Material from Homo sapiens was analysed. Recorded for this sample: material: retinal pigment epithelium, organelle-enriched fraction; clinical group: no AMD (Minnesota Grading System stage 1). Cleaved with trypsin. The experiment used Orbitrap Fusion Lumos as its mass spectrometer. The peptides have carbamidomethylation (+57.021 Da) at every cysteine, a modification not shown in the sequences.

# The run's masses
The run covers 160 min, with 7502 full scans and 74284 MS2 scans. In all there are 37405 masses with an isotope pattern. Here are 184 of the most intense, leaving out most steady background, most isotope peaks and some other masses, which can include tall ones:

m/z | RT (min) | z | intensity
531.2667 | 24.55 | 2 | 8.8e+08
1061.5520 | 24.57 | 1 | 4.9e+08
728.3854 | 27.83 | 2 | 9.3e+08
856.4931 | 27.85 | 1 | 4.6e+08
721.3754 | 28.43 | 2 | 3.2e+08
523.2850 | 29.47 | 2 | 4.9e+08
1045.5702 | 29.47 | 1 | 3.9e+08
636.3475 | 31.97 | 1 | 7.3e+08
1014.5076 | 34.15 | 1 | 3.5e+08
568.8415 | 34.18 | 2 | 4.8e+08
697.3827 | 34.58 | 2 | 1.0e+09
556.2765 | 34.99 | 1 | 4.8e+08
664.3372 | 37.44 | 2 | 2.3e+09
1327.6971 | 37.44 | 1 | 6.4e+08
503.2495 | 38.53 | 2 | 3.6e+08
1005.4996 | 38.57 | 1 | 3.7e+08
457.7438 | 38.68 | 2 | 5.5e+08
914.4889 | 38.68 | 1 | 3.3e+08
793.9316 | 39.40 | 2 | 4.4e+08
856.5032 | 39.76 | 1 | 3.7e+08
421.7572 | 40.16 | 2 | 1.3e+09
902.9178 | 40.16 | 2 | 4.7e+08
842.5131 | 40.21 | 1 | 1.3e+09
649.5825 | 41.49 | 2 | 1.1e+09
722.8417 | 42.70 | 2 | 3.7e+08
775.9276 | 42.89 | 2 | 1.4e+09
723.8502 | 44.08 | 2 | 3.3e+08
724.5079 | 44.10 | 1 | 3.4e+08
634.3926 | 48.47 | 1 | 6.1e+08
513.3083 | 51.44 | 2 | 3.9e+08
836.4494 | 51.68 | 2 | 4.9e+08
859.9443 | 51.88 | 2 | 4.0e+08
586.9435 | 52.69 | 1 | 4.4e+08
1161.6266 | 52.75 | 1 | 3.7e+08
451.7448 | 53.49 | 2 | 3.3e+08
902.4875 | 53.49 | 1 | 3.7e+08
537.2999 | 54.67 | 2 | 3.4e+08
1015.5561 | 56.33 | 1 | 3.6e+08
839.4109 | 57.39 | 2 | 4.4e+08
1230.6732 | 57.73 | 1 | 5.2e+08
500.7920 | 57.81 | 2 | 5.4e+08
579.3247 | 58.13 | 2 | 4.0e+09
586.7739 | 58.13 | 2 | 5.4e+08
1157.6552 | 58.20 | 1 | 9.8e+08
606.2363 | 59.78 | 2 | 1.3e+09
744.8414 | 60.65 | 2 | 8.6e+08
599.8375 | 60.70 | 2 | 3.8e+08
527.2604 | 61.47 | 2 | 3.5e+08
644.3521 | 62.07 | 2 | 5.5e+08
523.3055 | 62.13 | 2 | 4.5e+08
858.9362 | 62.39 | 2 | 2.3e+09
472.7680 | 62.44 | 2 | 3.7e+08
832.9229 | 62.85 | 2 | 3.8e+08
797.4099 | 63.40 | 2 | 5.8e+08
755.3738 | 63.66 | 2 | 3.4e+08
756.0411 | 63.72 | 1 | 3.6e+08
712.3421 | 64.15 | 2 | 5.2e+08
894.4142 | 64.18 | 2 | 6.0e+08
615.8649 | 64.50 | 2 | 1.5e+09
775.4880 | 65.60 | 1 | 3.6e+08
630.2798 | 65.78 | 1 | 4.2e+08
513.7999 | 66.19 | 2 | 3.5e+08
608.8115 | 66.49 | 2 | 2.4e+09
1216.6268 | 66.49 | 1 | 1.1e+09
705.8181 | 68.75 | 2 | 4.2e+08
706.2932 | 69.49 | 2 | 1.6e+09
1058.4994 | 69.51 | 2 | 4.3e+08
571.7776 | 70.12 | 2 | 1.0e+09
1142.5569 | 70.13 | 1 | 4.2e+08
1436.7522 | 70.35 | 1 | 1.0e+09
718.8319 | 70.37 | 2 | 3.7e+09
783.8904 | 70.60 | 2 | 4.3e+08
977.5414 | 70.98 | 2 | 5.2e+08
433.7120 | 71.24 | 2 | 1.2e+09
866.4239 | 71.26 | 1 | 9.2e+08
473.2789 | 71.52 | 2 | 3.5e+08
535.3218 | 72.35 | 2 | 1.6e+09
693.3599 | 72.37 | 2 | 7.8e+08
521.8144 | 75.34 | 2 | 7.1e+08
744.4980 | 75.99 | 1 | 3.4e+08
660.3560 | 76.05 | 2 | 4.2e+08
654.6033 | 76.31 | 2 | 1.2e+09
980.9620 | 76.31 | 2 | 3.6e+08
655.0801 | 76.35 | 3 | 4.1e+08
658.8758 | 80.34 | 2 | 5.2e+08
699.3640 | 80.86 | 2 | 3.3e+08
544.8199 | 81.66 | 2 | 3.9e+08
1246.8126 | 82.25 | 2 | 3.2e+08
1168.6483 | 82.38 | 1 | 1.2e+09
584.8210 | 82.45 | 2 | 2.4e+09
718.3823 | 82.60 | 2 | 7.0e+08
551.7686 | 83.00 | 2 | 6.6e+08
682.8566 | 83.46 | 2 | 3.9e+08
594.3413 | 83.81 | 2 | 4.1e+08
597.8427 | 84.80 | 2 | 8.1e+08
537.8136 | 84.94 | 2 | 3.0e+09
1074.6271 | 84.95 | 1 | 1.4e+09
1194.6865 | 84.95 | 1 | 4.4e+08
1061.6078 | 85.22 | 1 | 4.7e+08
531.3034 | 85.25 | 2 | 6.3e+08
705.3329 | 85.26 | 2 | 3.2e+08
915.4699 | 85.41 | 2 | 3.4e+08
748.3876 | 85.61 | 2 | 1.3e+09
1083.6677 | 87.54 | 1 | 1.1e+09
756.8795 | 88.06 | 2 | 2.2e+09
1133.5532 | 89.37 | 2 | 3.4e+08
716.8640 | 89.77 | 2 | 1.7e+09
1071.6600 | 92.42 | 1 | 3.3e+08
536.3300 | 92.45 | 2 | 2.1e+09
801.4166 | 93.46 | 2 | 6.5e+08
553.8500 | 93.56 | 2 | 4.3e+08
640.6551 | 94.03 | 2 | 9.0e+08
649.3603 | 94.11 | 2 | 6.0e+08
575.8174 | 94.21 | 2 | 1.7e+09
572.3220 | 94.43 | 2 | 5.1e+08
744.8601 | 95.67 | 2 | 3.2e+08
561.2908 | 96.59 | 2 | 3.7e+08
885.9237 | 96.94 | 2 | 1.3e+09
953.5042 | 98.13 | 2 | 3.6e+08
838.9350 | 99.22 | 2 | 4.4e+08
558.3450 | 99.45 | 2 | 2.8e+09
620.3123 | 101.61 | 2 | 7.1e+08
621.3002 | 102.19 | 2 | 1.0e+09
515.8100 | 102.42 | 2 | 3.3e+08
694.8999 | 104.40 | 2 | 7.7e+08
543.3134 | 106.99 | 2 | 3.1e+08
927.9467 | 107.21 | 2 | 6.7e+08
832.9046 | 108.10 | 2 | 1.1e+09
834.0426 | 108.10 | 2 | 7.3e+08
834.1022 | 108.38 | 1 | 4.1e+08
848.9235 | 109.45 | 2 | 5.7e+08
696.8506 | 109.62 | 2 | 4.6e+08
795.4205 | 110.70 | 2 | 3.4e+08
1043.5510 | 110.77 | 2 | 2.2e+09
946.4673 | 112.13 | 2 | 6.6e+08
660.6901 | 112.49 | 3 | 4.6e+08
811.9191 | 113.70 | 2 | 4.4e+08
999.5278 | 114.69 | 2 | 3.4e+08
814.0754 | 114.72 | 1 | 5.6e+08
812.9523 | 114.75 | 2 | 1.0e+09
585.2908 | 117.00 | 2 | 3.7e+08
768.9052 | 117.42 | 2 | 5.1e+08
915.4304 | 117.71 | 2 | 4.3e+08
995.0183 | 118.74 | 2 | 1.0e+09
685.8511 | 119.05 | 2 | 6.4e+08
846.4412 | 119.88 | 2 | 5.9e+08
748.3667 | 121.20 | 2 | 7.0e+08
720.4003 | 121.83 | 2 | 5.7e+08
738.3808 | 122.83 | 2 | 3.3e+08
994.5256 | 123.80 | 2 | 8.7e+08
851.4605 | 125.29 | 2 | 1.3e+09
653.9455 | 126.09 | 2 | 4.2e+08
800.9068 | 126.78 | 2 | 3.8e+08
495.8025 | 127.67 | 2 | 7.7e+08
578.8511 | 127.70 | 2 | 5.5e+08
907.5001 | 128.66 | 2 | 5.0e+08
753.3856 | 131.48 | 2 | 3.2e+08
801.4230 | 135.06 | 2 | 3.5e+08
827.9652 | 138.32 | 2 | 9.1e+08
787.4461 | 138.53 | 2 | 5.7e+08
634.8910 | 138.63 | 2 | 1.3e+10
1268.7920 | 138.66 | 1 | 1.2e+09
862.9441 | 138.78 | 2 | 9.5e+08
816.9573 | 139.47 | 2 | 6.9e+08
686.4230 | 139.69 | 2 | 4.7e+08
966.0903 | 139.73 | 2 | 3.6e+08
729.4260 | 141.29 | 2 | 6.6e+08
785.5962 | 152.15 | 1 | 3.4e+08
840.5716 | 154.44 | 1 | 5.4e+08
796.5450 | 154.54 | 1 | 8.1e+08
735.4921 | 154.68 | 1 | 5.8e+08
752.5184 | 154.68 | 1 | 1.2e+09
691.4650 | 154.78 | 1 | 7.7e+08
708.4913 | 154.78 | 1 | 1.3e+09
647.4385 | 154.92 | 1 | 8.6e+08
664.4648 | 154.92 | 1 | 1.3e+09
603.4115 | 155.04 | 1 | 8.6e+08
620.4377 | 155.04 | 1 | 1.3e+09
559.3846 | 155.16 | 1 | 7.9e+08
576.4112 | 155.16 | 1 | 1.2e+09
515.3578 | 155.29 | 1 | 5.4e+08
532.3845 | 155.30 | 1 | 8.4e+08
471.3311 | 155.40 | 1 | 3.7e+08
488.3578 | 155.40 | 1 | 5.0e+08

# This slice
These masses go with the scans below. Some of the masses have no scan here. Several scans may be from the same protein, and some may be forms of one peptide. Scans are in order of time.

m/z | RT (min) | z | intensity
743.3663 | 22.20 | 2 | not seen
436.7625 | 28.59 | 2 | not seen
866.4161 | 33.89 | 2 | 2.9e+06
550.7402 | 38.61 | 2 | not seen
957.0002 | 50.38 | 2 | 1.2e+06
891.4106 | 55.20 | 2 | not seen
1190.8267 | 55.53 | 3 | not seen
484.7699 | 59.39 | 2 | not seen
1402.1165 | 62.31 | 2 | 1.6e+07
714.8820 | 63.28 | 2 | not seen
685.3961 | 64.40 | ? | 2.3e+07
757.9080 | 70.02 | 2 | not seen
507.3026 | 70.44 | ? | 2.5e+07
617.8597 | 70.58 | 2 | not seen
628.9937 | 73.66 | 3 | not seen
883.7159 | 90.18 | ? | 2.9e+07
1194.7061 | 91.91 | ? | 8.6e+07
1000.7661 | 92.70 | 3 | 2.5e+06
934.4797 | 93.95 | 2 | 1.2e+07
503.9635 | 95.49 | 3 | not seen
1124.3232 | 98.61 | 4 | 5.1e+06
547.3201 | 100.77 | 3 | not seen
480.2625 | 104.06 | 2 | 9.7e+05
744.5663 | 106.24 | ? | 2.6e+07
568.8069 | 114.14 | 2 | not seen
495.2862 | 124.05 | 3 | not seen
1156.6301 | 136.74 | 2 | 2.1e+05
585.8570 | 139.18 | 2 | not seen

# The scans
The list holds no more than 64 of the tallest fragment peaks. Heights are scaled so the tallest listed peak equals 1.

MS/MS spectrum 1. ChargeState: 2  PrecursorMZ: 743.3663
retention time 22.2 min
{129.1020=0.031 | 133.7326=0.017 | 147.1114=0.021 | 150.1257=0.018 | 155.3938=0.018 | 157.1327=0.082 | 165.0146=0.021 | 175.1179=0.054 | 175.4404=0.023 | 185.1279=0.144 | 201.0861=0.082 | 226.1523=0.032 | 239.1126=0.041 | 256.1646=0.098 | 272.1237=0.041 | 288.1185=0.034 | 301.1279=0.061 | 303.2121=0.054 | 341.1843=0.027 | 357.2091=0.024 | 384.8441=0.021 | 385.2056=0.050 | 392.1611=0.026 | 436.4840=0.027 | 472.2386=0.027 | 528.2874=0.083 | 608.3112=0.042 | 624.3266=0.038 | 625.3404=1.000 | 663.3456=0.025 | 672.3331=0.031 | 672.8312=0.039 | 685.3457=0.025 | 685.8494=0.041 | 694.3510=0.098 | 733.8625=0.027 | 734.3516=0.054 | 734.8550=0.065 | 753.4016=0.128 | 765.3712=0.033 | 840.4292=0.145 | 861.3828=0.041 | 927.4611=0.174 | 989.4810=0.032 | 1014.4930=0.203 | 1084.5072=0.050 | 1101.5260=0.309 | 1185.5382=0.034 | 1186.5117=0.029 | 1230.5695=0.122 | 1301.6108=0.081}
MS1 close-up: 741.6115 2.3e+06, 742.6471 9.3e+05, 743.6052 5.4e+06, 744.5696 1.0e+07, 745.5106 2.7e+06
Fragment assignments: 625.3404: y5; 1101.5260: y10; 1014.4930: y9; 927.4611: y8; 840.4292: y7; 185.1279: b2; 753.4016: y6; 1230.5695: y11; 256.1646: b3; 528.2874: y4; 201.0861: internal-AE; 157.1327: a2; 1301.6108: y12; 734.8550: parent-NH3(2+); 175.1179: y1; 385.2056: b4; 1084.5072: y10-NH3; 608.3112: y5-NH3; 272.1237: internal-AAE; 288.1185: internal-AES; 472.2386: b5; 357.2091: a4
Putative peptide: LAAESSSSQPPQQR (confidence 99%)

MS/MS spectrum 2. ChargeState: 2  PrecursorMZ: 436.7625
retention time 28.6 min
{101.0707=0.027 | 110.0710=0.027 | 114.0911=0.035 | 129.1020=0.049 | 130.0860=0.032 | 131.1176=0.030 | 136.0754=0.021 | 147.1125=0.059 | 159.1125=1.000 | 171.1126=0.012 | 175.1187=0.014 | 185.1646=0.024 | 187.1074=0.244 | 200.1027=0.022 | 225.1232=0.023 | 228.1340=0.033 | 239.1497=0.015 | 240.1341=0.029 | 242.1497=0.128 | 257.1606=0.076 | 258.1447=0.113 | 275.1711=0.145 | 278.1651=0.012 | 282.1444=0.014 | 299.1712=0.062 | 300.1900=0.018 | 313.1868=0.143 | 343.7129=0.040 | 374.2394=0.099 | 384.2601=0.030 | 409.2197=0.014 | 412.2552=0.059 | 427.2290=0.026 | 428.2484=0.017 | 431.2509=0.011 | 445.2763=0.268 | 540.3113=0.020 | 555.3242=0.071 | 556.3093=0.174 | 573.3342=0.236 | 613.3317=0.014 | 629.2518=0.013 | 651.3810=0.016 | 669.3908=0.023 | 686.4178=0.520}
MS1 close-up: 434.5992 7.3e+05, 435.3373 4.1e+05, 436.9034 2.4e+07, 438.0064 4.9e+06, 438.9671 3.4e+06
Fragment assignments: 159.1125: a2; 686.4178: y6; 445.2763: y4; 187.1074: b2; 573.3342: y5; 556.3093: y5-NH3; 275.1711: y2; 313.1868: internal-IQA; 242.1497: internal-IQ; 258.1447: y2-NH3; 374.2394: y3; 257.1606: y2-H2O; 299.1712: internal-QAV; 147.1125: y1; 412.2552: internal-VIQA; 129.1020: y1-H2O; 343.7129: y6(2+); 228.1340: internal-VQ; 130.0860: y1-NH3; 101.0707: imm. Q; 427.2290: internal-QAVQ; 669.3908: y6-NH3; 200.1027: internal-QA; 300.1900: b3; 428.2484: b4; 171.1126: internal-AV
Putative peptide: SVIQAVQK (confidence 95%) / SVLQAVQK (confidence 5%)
The sequence fits with Ile and with Leu.

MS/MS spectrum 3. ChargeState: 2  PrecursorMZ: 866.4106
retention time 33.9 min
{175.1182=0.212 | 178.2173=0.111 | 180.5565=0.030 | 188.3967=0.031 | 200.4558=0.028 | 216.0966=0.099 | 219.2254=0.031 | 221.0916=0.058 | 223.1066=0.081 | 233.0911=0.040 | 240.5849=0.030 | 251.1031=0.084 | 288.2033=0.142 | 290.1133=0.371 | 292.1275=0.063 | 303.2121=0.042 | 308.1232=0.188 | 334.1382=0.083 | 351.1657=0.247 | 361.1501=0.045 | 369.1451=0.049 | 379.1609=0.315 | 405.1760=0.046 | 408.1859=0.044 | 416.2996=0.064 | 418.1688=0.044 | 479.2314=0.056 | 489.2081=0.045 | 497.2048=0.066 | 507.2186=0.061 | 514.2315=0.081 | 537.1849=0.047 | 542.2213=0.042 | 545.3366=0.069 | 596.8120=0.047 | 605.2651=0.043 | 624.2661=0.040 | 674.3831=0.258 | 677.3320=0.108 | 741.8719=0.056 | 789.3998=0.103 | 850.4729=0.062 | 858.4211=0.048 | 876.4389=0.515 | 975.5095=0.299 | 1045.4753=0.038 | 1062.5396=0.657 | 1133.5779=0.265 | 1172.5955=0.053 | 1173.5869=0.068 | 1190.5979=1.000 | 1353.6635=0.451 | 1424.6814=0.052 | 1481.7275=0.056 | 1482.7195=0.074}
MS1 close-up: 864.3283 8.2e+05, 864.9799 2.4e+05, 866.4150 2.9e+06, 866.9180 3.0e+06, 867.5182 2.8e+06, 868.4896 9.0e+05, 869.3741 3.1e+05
Fragment assignments: 1190.5979: y11; 1062.5396: y9; 876.4389: y7; 1353.6635: y12; 290.1133: b3-H2O; 379.1609: b4; 975.5095: y8; 1133.5779: y10; 674.3831: y5; 351.1657: a4; 175.1182: y1; 308.1232: b3; 677.3320: y12(2+); 789.3998: y6; 216.0966: internal-SGA; 251.1031: b2; 514.2315: a5; 223.1066: a2; 1482.7195: y14 13C; 545.3366: y4; 1173.5869: y11-NH3; 416.2996: y3; 292.1275: internal-GAY; 221.0916: internal-YG; 1481.7275: y14; 1172.5955: y11-H2O; 1424.6814: y13; 858.4211: y7-H2O; 361.1501: b4-H2O; 542.2213: b5; 303.2121: y2; 233.0911: b2-H2O
Putative peptide: YSGAYGASVSDEELKR (confidence 99%)

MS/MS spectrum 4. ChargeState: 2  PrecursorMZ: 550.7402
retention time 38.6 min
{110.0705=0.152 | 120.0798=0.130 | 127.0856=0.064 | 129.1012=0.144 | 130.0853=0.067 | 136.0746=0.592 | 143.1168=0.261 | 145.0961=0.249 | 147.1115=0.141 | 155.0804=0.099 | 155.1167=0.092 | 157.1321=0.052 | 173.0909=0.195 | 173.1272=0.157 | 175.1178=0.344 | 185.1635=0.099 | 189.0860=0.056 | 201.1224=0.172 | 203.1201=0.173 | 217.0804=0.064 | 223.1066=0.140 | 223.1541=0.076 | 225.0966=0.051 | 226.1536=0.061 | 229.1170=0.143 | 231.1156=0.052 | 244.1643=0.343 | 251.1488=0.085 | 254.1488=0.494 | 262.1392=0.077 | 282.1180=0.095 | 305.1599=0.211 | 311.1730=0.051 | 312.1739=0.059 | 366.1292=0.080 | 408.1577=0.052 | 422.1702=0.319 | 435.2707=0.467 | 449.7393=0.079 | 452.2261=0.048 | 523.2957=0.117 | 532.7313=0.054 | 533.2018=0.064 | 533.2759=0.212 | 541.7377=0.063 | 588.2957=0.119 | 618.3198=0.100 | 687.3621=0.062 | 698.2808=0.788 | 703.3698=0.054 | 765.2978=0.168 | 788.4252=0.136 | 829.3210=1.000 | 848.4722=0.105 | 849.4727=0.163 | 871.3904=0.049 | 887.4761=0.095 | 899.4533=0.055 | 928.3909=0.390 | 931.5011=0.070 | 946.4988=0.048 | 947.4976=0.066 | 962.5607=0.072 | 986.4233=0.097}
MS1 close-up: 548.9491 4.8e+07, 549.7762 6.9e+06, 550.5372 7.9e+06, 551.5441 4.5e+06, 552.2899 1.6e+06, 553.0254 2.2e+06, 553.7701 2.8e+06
Fragment assignments: 829.3210: y6; 698.2808: y5; 254.1488: b3-H2O; 928.3909: y7; 244.1643: a3; 422.1702: y3; 145.0961: a2; 173.0909: b2; 203.1201: internal-VM-CO; 201.1224: internal-TV; 173.1272: internal-TV-CO; 129.1012: y1-H2O; 147.1115: y1; 120.0798: imm. F; 155.0804: b2-H2O; 262.1392: y2; 130.0853: y1-NH3; 533.2018: y4-H2O; 541.7377: parent-H2O(2+); 231.1156: internal-VM; 408.1577: internal-MFE
Putative peptide: ATVMFECDK (confidence 99%)

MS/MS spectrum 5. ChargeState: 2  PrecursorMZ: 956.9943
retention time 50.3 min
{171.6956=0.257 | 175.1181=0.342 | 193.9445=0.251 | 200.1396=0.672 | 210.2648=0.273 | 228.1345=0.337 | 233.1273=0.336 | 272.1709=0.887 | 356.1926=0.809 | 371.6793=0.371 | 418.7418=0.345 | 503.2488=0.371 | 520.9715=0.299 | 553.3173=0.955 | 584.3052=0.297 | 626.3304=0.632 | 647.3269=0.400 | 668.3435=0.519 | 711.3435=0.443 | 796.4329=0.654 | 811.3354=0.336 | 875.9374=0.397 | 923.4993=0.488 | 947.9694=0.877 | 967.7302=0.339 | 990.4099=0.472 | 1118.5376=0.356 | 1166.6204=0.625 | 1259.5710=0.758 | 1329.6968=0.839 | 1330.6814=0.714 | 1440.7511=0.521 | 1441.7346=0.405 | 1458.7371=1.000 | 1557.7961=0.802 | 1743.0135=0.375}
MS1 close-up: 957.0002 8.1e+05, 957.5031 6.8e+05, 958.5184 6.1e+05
Fragment assignments: 1458.7371: y11; 553.3173: y4; 1329.6968: y10; 356.1926: b3; 1557.7961: y12; 200.1396: a2; 796.4329: y6; 1166.6204: y9; 668.3435: y5; 175.1181: y1; 228.1345: b2; 584.3052: b5
Putative peptide: NLQVEYEQLKDQHLR (confidence 99%)

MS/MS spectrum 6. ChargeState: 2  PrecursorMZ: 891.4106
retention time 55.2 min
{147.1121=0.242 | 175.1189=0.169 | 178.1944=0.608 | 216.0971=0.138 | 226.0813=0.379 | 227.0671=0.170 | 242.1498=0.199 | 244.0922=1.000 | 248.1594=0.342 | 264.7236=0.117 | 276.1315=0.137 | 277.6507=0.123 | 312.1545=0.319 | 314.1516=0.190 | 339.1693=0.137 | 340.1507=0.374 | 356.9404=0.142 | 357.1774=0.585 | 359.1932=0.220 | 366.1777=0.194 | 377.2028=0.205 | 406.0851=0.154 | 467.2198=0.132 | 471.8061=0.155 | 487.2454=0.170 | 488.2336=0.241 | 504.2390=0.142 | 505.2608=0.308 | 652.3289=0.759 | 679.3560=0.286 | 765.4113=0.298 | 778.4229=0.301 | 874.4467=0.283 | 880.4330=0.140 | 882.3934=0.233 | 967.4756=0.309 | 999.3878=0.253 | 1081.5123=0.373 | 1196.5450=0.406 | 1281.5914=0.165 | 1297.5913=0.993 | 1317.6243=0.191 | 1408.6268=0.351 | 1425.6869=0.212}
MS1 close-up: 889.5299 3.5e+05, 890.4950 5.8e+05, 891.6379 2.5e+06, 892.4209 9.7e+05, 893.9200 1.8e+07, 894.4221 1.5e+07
Fragment assignments: 244.0922: b2; 1297.5913: y11; 652.3289: y5; 357.1774: b3; 1196.5450: y10; 226.0813: b2-H2O; 340.1507: b3-NH3; 1081.5123: y9; 1408.6268: y12-NH3; 248.1594: y2; 967.4756: y8; 505.2608: y4; 765.4113: y6; 999.3878: b9-H2O; 147.1121: y1; 488.2336: y4-NH3; 882.3934: parent-H2O(2+); 359.1932: y3-H2O; 377.2028: y3; 242.1498: internal-IQ; 487.2454: y4-H2O; 227.0671: b2-NH3; 880.4330: y7; 216.0971: a2; 339.1693: b3-H2O; 276.1315: internal-FQ; 467.2198: b4-H2O
Putative peptide: QDIQTDNSDIFQETK (confidence 99%)

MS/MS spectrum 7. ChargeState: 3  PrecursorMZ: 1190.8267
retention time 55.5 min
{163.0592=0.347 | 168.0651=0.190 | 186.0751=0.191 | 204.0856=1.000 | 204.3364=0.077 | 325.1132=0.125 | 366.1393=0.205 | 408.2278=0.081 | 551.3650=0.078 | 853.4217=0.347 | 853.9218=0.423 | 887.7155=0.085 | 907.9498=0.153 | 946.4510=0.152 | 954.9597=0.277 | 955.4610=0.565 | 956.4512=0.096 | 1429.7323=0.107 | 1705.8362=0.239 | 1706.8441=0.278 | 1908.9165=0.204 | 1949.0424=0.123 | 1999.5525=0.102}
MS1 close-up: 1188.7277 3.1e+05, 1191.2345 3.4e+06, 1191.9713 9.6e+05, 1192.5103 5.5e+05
Fragment assignments: 853.9218: y16(2+) 13C; 853.4217: y16(2+); 1706.8441: y16 13C; 1705.8362: y16
Putative peptide: EQESDEEEEEEEEDEPSGATTRSTTRSEAQR (confidence 60%)

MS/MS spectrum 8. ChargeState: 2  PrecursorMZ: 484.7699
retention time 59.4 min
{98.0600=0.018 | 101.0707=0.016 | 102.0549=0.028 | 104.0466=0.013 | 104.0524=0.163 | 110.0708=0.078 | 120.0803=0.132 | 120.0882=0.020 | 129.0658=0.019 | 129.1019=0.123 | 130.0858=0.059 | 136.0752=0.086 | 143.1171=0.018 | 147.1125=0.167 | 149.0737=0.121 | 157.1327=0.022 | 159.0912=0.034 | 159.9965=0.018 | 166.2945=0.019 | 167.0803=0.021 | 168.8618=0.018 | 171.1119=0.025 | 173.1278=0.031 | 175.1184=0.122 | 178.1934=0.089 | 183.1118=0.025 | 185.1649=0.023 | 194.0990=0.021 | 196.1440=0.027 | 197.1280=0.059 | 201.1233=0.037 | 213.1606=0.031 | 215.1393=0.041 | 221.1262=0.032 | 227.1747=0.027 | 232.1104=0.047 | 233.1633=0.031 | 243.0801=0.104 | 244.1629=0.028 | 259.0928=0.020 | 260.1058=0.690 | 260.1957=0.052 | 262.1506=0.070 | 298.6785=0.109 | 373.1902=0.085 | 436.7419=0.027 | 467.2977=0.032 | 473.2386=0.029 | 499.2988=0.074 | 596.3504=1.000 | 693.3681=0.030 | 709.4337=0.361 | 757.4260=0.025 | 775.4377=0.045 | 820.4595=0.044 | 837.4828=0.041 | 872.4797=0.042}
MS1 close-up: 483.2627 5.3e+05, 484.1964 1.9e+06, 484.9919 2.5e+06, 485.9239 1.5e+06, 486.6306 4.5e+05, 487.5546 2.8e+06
Fragment assignments: 596.3504: y6; 260.1058: b2; 709.4337: y7; 104.0524: imm. M; 175.1184: y1; 298.6785: y6(2+); 243.0801: b2-NH3; 373.1902: b3; 499.2988: y5; 232.1104: a2; 820.4595: y8-NH3; 171.1119: internal-GL; 143.1171: internal-GL-CO; 101.0707: imm. Q
Putative peptide: MQLPGPGLR (confidence 99%)

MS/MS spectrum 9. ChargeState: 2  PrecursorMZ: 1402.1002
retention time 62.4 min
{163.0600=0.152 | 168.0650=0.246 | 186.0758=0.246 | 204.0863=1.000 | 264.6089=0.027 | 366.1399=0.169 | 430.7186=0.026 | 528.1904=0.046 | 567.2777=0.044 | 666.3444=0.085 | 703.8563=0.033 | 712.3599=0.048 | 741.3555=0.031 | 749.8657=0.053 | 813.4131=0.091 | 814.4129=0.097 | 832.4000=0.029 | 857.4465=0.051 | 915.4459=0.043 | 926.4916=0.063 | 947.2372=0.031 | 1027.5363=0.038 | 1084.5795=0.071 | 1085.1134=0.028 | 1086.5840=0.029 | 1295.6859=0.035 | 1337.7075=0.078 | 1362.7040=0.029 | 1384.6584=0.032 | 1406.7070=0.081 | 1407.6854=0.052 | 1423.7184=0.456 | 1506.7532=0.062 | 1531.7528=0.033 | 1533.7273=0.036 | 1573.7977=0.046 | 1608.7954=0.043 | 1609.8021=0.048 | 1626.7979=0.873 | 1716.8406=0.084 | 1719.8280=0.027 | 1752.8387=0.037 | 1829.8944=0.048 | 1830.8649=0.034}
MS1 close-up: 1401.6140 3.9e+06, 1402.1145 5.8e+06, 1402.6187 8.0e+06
Fragment assignments: 204.0863: oxonium HexNAc; 1626.7979: Y1; 1423.7184: Y0; 168.0650: oxonium HexNAc-2H2O; 186.0758: oxonium HexNAc-H2O; 366.1399: oxonium HexHexNAc; 814.4129: y7 13C; 813.4131: y7; 666.3444: y6; 1084.5795: y10; 926.4916: y8; 857.4465: b9; 712.3599: Y0(2+); 1829.8944: Y2; 528.1904: oxonium Hex2HexNAc; 567.2777: y5; 915.4459: Y2(2+); 1027.5363: y9; 1295.6859: y12; 741.3555: b8-NH3
Putative peptide: AGPN(HexNAc2Hex6)GTLFVADAYK selected as M+1 (confidence 90%)

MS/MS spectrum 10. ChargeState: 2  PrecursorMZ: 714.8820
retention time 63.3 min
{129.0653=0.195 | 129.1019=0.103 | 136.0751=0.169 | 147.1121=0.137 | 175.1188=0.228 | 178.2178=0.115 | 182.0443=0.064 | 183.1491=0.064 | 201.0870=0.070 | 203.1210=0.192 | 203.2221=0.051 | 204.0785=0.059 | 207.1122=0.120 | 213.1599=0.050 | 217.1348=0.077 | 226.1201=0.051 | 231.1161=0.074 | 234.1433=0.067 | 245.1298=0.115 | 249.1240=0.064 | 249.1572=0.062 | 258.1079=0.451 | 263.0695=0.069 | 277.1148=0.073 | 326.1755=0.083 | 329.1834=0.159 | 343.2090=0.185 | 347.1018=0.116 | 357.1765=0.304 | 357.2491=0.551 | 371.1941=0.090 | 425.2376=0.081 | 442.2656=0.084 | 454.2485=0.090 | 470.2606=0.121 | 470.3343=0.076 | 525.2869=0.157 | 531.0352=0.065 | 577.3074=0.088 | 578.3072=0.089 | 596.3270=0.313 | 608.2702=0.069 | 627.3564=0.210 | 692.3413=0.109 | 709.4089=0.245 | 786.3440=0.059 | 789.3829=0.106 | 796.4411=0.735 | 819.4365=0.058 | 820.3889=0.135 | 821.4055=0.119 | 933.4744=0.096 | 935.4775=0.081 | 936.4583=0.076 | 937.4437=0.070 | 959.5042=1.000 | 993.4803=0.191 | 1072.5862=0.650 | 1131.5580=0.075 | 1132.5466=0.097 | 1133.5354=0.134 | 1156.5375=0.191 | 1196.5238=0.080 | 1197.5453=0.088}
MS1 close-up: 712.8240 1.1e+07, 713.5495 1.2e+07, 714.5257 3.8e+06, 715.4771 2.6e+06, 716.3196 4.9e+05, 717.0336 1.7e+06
Fragment assignments: 959.5042: y9; 796.4411: y8; 1072.5862: y10; 258.1079: b3; 596.3270: y6; 357.1765: b4; 709.4089: y7; 175.1188: y1; 129.0653: b2; 136.0751: imm. Y; 329.1834: a4; 525.2869: y5; 470.2606: b5; 454.2485: y4; 442.2656: a5; 201.0870: internal-AE; 213.1599: internal-VL
Putative peptide: GAEVLYSLAAAHAR (confidence 99%)
Probably co-isolated: MVDM(ox)LQDSFPAR, charge 2, m/z 713.33; its peaks: 231.1161: b2; 343.2090: y3; 577.3074: y5; 820.3889: y7; 933.4744: y8

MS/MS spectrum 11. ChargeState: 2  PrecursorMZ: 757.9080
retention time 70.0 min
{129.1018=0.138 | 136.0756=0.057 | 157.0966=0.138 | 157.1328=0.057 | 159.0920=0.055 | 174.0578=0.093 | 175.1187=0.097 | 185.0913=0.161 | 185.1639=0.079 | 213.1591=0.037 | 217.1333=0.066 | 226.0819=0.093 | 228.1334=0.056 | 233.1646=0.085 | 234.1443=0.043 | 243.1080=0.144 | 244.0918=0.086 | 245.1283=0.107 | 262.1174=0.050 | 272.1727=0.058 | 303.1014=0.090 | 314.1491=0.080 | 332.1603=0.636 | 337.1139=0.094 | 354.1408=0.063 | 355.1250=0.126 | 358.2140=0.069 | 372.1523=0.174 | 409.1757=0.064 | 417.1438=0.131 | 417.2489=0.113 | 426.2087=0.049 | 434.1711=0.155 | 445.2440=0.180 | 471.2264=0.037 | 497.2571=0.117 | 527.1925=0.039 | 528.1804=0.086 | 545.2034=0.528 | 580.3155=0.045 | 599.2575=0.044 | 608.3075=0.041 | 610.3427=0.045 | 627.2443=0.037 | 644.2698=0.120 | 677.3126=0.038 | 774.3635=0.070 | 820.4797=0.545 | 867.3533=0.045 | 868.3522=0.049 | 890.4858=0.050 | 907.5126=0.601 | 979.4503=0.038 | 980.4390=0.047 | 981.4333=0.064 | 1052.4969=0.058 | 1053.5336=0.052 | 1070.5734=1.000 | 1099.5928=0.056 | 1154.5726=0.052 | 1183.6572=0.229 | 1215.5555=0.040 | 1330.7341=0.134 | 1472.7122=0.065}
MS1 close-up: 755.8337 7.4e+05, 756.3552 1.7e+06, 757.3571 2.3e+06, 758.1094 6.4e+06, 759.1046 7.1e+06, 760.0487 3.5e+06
Fragment assignments: 1070.5734: y9; 332.1603: b3; 907.5126: y8; 820.4797: y7; 1183.6572: y10; 445.2440: b4; 185.0913: b2; 157.0966: a2; 1330.7341: y11; 497.2571: y4; 417.2489: a4; 245.1283: internal-PF; 175.1187: y1; 314.1491: b3-H2O; 358.2140: internal-PFI; 217.1333: internal-PF-CO; 136.0756: imm. Y; 890.4858: y8-NH3; 610.3427: y5; 580.3155: a5; 608.3075: b5
Putative peptide: SPFIYSPIIAHNR (confidence 99%)

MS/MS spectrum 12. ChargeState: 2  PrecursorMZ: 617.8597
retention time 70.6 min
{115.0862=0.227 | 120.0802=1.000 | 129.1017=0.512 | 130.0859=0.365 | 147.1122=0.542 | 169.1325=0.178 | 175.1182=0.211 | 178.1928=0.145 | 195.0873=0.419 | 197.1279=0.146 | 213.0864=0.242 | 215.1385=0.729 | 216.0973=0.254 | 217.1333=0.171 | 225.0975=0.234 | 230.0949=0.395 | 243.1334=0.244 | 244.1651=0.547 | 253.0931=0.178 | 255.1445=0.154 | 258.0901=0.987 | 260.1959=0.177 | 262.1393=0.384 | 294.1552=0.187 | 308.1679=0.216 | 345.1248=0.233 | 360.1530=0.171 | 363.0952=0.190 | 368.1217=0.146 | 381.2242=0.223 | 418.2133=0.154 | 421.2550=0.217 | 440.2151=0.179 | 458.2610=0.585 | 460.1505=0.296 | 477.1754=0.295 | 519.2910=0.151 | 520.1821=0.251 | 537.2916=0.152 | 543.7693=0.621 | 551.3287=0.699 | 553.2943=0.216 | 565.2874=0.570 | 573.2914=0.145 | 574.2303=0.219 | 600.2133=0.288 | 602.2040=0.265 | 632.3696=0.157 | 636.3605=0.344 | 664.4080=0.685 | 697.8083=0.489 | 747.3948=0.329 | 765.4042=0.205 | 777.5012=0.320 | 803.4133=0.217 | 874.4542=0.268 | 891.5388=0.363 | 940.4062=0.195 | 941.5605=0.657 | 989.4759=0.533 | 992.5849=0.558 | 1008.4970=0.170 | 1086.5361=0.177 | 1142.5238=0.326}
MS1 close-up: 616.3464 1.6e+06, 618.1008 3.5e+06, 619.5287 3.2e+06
Fragment assignments: 215.1385: a2; 551.3287: y5; 664.4080: y6; 992.5849: y9; 244.1651: y2; 147.1122: y1; 129.1017: y1-H2O; 130.0859: y1-NH3; 891.5388: y8; 777.5012: y7; 243.1334: b2; 381.2242: y3; 421.2550: internal-LGLH; 553.2943: b5-H2O; 440.2151: b4-H2O
Putative peptide: ELTNLLGLHPK (confidence 99%)

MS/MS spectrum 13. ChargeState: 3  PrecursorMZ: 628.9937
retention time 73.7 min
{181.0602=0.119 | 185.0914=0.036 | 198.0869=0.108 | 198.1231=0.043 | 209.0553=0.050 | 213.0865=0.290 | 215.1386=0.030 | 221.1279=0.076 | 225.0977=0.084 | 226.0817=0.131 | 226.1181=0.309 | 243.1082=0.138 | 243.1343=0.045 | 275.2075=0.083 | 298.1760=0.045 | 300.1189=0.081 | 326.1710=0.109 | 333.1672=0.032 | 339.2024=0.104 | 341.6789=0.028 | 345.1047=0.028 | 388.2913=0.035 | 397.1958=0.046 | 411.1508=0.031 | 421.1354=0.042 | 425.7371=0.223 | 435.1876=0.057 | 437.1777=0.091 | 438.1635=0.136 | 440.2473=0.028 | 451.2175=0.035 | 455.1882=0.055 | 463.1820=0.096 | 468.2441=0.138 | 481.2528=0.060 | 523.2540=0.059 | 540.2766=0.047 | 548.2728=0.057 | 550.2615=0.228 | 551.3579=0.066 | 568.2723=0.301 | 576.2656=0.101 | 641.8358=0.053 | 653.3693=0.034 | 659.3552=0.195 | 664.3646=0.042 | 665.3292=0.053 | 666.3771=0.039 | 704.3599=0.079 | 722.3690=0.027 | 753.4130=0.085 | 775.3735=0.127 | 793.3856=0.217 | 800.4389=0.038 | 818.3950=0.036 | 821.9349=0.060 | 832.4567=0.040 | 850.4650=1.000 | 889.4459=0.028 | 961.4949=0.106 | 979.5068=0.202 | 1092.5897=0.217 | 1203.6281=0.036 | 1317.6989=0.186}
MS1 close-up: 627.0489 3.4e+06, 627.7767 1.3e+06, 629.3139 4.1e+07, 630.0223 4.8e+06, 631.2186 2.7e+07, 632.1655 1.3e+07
Fragment assignments: 850.4650: y7; 226.1181: internal-PQ; 568.2723: b5; 213.0865: internal-PD; 550.2615: b5-H2O; 425.7371: y7(2+); 793.3856: b7; 1092.5897: y9; 979.5068: y8; 659.3552: y11(2+); 1317.6989: y11; 468.2441: internal-PQLE; 243.1082: b2; 438.1635: b4-NH3; 226.0817: b2-NH3; 775.3735: b7-H2O; 326.1710: internal-PDI; 961.4949: y8-H2O; 339.2024: internal-IPQ; 576.2656: internal-PSDYL; 463.1820: internal-PSDY; 437.1777: b4-H2O; 753.4130: y6; 225.0977: b2-H2O; 275.2075: y2; 300.1189: internal-PSD; 704.3599: internal-PSDYLK; 551.3579: y4; 821.9349: y14(2+); 481.2528: y8-H2O(2+); 455.1882: b4; 665.3292: b6; 540.2766: a5; 243.1343: internal-LE; 198.1231: internal-PQ-CO; 664.3646: internal-PDIPQL; 832.4567: y7-H2O; 666.3771: y5; 1203.6281: y10-NH3; 185.0914: internal-PS; 388.2913: y3; 215.1386: internal-LE-CO; 889.4459: b8-NH3
Putative peptide: QNPDIPQLEPSDYLKK (confidence 99%)

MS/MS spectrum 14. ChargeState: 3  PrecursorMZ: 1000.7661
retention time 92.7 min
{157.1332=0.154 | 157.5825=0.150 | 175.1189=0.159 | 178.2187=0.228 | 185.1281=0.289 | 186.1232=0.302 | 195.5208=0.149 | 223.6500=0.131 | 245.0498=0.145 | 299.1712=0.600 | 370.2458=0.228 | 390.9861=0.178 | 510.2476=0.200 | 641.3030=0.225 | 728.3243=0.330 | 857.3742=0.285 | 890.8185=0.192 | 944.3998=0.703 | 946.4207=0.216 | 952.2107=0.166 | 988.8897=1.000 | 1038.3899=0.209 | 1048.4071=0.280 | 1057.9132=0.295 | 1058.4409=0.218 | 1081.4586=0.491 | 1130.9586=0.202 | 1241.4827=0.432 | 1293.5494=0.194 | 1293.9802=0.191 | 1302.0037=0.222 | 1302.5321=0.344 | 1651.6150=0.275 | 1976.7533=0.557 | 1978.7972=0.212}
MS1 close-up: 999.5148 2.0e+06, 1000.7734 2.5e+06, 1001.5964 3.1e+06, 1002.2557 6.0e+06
Fragment assignments: 988.8897: y16(2+); 944.3998: y8; 299.1712: b3; 1976.7533: y16; 1081.4586: y9; 1241.4827: y10; 1302.5321: b22-H2O(2+); 728.3243: y6; 185.1281: b2; 857.3742: y7; 1048.4071: y17-H2O(2+); 1651.6150: y13; 1130.9586: y18(2+); 510.2476: y4; 890.8185: y14(2+); 175.1189: y1; 157.1332: a2
Putative peptide: LANVENVFHPVECSYCHSESMMGFR (confidence 99%)

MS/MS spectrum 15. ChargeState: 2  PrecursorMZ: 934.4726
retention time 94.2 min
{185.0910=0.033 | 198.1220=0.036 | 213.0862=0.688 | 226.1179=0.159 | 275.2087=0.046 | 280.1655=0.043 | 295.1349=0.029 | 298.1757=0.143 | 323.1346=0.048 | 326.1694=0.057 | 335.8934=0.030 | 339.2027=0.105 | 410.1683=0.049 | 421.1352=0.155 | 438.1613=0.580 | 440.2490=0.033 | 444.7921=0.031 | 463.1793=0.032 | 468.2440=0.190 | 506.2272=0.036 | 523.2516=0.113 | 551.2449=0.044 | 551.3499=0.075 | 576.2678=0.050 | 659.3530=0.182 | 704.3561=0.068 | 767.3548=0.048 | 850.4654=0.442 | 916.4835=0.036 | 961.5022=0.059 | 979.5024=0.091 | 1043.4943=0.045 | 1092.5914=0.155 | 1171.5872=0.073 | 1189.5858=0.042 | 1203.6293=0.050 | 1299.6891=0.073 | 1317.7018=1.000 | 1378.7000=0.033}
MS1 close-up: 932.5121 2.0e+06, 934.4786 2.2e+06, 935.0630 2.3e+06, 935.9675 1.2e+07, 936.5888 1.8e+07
Compared with scan 13, this peptide measures about 17.03 Da lighter. Recurring here: scan 13's y2, y4, y7, y8, y9, y11 and y11(2+). Moved by the same mass: that scan's b4 to 438.1613, b5 to 551.2449.
Fragment assignments: 1317.7018: y11; 213.0862: internal-PD; 438.1613: b4; 850.4654: y7; 468.2440: internal-PQLE; 659.3530: y11(2+); 226.1179: internal-PQ; 421.1352: b4-NH3; 1092.5914: y9; 523.2516: a5; 339.2027: internal-IPQ; 979.5024: y8; 551.3499: y4; 1299.6891: y11-H2O; 704.3561: internal-PSDYLK; 961.5022: y8-H2O; 326.1694: internal-PDI; 576.2678: internal-PSDYL; 1203.6293: y10-NH3; 410.1683: a4; 323.1346: b3; 275.2087: y2; 551.2449: b5; 198.1220: internal-PQ-CO; 185.0910: internal-PS; 463.1793: internal-PSDY
Putative peptide: (pyro)-QNPDIPQLEPSDYLKK (confidence 99%)

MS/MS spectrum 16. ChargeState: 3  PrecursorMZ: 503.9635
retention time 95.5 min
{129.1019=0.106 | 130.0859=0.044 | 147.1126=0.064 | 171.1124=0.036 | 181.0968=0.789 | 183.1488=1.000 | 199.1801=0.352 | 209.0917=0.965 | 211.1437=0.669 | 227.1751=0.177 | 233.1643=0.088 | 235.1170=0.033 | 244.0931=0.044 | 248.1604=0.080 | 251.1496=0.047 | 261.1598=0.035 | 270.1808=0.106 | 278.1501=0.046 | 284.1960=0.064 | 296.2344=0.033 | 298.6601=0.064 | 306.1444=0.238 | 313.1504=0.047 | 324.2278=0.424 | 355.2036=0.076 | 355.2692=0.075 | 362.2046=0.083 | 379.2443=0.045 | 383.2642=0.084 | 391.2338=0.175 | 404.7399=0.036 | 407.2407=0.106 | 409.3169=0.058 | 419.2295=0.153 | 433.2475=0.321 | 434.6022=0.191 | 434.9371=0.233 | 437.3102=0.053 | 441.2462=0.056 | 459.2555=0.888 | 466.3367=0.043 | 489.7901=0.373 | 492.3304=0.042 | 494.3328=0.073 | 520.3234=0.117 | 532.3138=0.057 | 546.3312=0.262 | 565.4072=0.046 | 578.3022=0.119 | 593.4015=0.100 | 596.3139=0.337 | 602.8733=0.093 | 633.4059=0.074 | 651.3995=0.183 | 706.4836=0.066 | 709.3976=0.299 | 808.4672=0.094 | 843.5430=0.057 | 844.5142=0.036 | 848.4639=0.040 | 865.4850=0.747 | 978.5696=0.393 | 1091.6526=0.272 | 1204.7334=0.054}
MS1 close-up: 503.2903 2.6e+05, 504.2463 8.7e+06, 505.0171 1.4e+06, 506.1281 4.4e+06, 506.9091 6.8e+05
Fragment assignments: 183.1488: internal-PL-CO; 209.0917: b2; 459.2555: y4; 181.0968: a2; 865.4850: y8; 211.1437: internal-PL; 324.2278: internal-PLL; 978.5696: y9; 489.7901: y9(2+); 199.1801: internal-LL-CO; 596.3139: y5; 433.2475: y8(2+); 709.3976: y6; 1091.6526: y10; 546.3312: y10(2+); 306.1444: b3; 434.9371: y12(3+) 13C; 434.6022: y12(3+); 651.3995: y12(2+); 227.1751: internal-LL; 391.2338: a4; 419.2295: b4; 578.3022: y5-H2O; 270.1808: internal-LGV; 129.1019: y1-H2O; 407.2407: internal-GVLH; 593.4015: internal-PLLLGV; 808.4672: y7; 602.8733: y11(2+); 383.2642: internal-LLGV; 362.2046: y3; 248.1604: y2; 355.2036: y6(2+); 494.3328: internal-PLLLG; 298.6601: y5(2+); 147.1126: y1; 284.1960: internal-LLG; 532.3138: b5; 441.2462: y4-H2O; 1204.7334: y11; 437.3102: internal-PLLL; 251.1496: internal-LH; 313.1504: internal-PNT; 278.1501: a3; 130.0859: y1-NH3; 848.4639: y8-NH3; 404.7399: y7(2+); 171.1124: internal-LG; 235.1170: internal-HP
Putative peptide: (pyro)-EPPLLLGVLHPNTK (confidence 75%)

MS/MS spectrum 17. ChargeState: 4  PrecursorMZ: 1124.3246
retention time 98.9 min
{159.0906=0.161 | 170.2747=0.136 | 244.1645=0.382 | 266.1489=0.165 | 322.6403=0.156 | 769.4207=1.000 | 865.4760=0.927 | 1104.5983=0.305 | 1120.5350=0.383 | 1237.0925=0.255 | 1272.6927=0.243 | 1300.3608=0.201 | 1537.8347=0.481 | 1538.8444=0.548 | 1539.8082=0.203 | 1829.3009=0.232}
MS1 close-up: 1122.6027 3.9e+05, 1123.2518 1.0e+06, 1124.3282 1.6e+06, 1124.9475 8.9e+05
Fragment assignments: nothing assigned
Putative peptide: no reliable match

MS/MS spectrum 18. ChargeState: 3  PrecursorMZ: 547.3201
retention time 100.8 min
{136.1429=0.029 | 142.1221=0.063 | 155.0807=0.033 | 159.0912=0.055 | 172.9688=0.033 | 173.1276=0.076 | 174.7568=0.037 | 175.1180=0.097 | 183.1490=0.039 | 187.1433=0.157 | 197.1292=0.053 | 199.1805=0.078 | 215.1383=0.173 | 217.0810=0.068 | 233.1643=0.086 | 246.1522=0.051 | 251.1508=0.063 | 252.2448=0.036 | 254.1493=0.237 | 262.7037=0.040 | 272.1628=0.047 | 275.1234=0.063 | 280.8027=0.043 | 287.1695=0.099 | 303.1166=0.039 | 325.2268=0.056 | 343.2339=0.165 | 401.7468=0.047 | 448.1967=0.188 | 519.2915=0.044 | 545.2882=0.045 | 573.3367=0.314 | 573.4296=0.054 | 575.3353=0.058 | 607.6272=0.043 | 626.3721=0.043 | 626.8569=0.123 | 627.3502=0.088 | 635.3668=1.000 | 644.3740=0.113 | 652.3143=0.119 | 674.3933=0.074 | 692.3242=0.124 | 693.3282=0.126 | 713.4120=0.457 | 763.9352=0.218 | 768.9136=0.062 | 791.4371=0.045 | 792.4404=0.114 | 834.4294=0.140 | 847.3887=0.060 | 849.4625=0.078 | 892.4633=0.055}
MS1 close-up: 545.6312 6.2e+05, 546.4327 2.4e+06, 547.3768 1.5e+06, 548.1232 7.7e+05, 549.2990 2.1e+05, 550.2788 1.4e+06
Fragment assignments: 635.3668: y12(2+); 713.4120: y14(2+); 254.1493: b3-H2O; 763.9352: y15(2+); 215.1383: b2; 187.1433: a2; 626.8569: y12-NH3(2+); 175.1180: y1; 197.1292: b2-H2O; 272.1628: b3; 401.7468: y7(2+)
Putative peptide: LTGVPAALDLITSGRR (confidence 90%)

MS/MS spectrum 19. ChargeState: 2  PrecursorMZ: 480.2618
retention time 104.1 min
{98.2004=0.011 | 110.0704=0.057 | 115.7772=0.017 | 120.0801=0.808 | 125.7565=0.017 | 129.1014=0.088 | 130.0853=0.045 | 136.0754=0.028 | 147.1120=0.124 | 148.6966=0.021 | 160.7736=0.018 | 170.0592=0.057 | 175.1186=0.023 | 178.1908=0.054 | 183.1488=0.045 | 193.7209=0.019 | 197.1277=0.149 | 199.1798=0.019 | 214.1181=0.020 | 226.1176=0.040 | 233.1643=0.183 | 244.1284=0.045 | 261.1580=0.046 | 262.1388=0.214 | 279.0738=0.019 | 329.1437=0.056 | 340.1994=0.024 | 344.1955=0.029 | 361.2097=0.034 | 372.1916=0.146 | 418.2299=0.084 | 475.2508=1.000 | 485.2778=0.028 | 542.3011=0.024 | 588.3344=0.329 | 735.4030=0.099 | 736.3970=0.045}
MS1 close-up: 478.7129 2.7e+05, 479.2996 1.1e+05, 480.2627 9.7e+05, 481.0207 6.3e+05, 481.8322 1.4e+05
Fragment assignments: 475.2508: y5; 120.0801: imm. F; 588.3344: y6; 262.1388: y2; 233.1643: internal-IF-CO; 197.1277: a2; 372.1916: b3; 147.1120: y1; 735.4030: y7; 129.1014: y1-H2O; 418.2299: y4; 329.1437: internal-GGVD; 261.1580: internal-IF; 130.0853: y1-NH3; 244.1284: y2-H2O; 361.2097: y3; 344.1955: a3; 485.2778: b4; 542.3011: b5; 214.1181: internal-GGV
Putative peptide: (pyro)-QIFLGGVDK (confidence 99%)

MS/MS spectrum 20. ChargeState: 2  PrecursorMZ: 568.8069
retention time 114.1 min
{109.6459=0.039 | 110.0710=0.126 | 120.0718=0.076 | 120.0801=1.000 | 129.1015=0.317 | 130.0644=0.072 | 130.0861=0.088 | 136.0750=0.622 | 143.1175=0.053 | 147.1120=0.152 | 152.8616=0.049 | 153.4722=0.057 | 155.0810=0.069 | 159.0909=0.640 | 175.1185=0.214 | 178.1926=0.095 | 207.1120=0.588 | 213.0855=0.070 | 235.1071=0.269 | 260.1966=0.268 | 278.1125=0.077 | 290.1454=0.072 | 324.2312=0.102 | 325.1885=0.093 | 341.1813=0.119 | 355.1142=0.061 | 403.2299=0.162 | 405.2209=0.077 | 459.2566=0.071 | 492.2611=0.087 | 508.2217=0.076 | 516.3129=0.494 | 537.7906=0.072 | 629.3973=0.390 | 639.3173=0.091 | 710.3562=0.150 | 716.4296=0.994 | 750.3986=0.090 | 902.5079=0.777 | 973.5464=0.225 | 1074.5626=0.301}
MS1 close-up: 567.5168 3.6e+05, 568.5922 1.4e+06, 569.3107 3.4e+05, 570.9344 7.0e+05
Fragment assignments: 716.4296: y6; 902.5079: y7; 159.0909: imm. W; 136.0750: imm. Y; 207.1120: a2; 516.3129: y4; 629.3973: y5; 235.1071: b2; 973.5464: y8; 175.1185: y1; 403.2299: y3; 508.2217: b4; 290.1454: y2
Putative peptide: YAWSILLDR (confidence 99%)

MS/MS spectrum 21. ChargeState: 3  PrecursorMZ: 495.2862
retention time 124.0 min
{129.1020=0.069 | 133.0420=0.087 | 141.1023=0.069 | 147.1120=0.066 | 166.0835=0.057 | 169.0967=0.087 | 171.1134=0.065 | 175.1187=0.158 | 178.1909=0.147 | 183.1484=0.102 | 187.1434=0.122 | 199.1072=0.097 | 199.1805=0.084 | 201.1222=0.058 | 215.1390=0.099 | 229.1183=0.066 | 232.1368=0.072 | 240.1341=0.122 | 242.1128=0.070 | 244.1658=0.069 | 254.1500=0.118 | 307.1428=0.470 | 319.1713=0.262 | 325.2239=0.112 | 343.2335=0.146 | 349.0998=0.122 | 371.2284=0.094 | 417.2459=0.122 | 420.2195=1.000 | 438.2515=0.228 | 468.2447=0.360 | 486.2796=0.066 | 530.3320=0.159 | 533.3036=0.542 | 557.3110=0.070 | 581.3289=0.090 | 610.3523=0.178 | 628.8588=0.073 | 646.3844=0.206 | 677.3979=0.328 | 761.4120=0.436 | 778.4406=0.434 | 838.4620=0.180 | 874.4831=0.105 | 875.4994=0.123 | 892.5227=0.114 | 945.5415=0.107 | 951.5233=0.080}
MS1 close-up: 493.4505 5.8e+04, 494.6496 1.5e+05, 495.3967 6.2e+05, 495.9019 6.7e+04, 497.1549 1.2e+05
Compared with scan 18, the neutral mass is about 156.10 Da lighter. Recurring here: scan 18's b2 and y1. Shifted by that mass, divided by the ion's charge: that scan's y12(2+) to 557.3110 (y11(2+) here).
Fragment assignments: 420.2195: y4; 533.3036: y5; 761.4120: y7; 468.2447: internal-PAALD; 319.1713: y3; 646.3844: y6; 838.4620: b9; 610.3523: b7; 175.1187: y1; 343.2335: a4; 240.1341: internal-PAA; 187.1434: a2; 254.1500: b3-H2O; 945.5415: y9; 874.4831: y8; 215.1390: b2; 371.2284: b4; 581.3289: internal-PAALDL; 169.0967: internal-PA; 232.1368: y2; 557.3110: y11(2+); 141.1023: internal-PA-CO; 244.1658: a3; 229.1183: internal-LD; 201.1222: internal-LD-CO
Putative peptide: LTGVPAALDLITSGR (confidence 99%)

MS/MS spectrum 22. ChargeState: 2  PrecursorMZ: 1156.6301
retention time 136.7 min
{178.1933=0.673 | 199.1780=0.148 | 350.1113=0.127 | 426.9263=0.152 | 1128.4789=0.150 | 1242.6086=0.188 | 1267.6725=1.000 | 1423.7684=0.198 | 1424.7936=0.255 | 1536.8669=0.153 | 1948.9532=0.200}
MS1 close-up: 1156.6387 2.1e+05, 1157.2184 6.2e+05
Fragment assignments: 1267.6725: y14; 1423.7684: y16; 1536.8669: y17
Putative peptide: SEILLGYLGVPAASSAGVNGALPR (confidence 60%)

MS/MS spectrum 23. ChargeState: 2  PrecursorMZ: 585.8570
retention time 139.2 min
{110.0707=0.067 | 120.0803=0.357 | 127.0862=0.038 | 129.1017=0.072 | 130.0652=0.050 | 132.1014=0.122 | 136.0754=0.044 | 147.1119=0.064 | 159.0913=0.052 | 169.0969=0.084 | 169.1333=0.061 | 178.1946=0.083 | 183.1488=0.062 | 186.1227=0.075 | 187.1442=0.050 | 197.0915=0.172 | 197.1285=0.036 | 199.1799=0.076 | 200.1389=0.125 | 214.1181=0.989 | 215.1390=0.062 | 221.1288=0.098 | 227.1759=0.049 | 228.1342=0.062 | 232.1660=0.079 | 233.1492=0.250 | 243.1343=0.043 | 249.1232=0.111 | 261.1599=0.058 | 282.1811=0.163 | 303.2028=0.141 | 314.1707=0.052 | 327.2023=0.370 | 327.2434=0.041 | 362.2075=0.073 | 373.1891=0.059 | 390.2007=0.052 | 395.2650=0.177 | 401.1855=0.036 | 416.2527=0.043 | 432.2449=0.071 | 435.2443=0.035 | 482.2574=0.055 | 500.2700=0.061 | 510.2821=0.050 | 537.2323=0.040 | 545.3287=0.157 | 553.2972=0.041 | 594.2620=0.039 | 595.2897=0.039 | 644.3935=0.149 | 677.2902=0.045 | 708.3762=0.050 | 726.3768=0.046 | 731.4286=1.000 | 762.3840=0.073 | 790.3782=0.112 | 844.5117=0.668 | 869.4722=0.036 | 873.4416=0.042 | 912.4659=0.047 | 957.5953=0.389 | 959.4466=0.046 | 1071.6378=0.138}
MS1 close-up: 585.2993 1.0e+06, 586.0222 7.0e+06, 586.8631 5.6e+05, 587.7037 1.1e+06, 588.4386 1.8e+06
Fragment assignments: 214.1181: b2; 957.5953: y9; 197.0915: b2-NH3; 1071.6378: y10; 186.1227: a2; 129.1017: y1-H2O; 147.1119: y1
Putative peptide: VNVVLSGLLEK (confidence 90%)

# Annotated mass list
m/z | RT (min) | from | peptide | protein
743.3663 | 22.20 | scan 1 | LAAESSSSQPPQQR | DTNA
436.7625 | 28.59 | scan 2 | SVIQAVQK | RTN3 (or a close relative)
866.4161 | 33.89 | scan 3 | YSGAYGASVSDEELKR | CHCHD3
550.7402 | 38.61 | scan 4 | ATVMFECDK | CD46
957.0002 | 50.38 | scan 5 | NLQVEYEQLKDQHLR | UTRN
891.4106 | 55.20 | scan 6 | QDIQTDNSDIFQETK | TRIP11
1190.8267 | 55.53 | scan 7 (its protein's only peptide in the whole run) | EQESDEEEEEEEEDEPSGATTRSTTRSEAQR (uncertain) | BOD1L1, if the peptide is right (rests on one peptide)
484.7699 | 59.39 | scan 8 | MQLPGPGLR | MAN2A2
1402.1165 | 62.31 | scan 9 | AGPN(HexNAc2Hex6)GTLFVADAYK selected as M+1 | APMAP
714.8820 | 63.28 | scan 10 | GAEVLYSLAAAHAR | MAN2A2
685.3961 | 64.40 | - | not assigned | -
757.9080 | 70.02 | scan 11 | SPFIYSPIIAHNR | TRAPPC9
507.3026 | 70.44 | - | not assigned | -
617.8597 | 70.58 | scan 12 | ELTNLLGLHPK | UTRN
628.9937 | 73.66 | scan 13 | QNPDIPQLEPSDYLKK | EHHADH
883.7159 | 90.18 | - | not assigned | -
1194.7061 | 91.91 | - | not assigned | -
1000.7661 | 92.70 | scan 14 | LANVENVFHPVECSYCHSESMMGFR | DTNA
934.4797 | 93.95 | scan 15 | (pyro)-QNPDIPQLEPSDYLKK | EHHADH
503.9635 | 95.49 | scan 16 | (pyro)-EPPLLLGVLHPNTK (uncertain) | APMAP, if the peptide is right
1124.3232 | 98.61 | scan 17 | not assigned | -
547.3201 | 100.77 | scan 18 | LTGVPAALDLITSGRR | EHHADH
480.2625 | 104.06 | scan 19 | (pyro)-QIFLGGVDK | SLC25A5 (or a close relative)
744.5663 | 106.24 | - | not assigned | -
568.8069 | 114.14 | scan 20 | YAWSILLDR | DPP8
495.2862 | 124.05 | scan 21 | LTGVPAALDLITSGR | EHHADH
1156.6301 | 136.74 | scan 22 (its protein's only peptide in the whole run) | SEILLGYLGVPAASSAGVNGALPR (uncertain) | MIGA2, if the peptide is right (rests on one peptide)
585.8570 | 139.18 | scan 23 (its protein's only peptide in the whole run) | VNVVLSGLLEK | LONRF2 (rests on one peptide)

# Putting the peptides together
- Scans 1 and 14: 2 peptides of Dystrobrevin alpha (DTNA, Q9Y4J8). These scans cover residues 231-255 and 444-457 of its 743 residues.
- Scans 5 and 12: 2 peptides of Utrophin (UTRN, P46939). These scans cover residues 844-854 and 3276-3290 of its 3433 residues.
- Scans 8 and 10: 2 peptides of Alpha-mannosidase 2x (MAN2A2, P49641). These scans cover residues 527-540 and 1031-1039 of its 1150 residues.
- Scans 13, 15, 18 and 21: 3 peptides of Peroxisomal bifunctional enzyme (EHHADH, Q08426). These scans cover residues 142-157 and 685-700 of its 723 residues.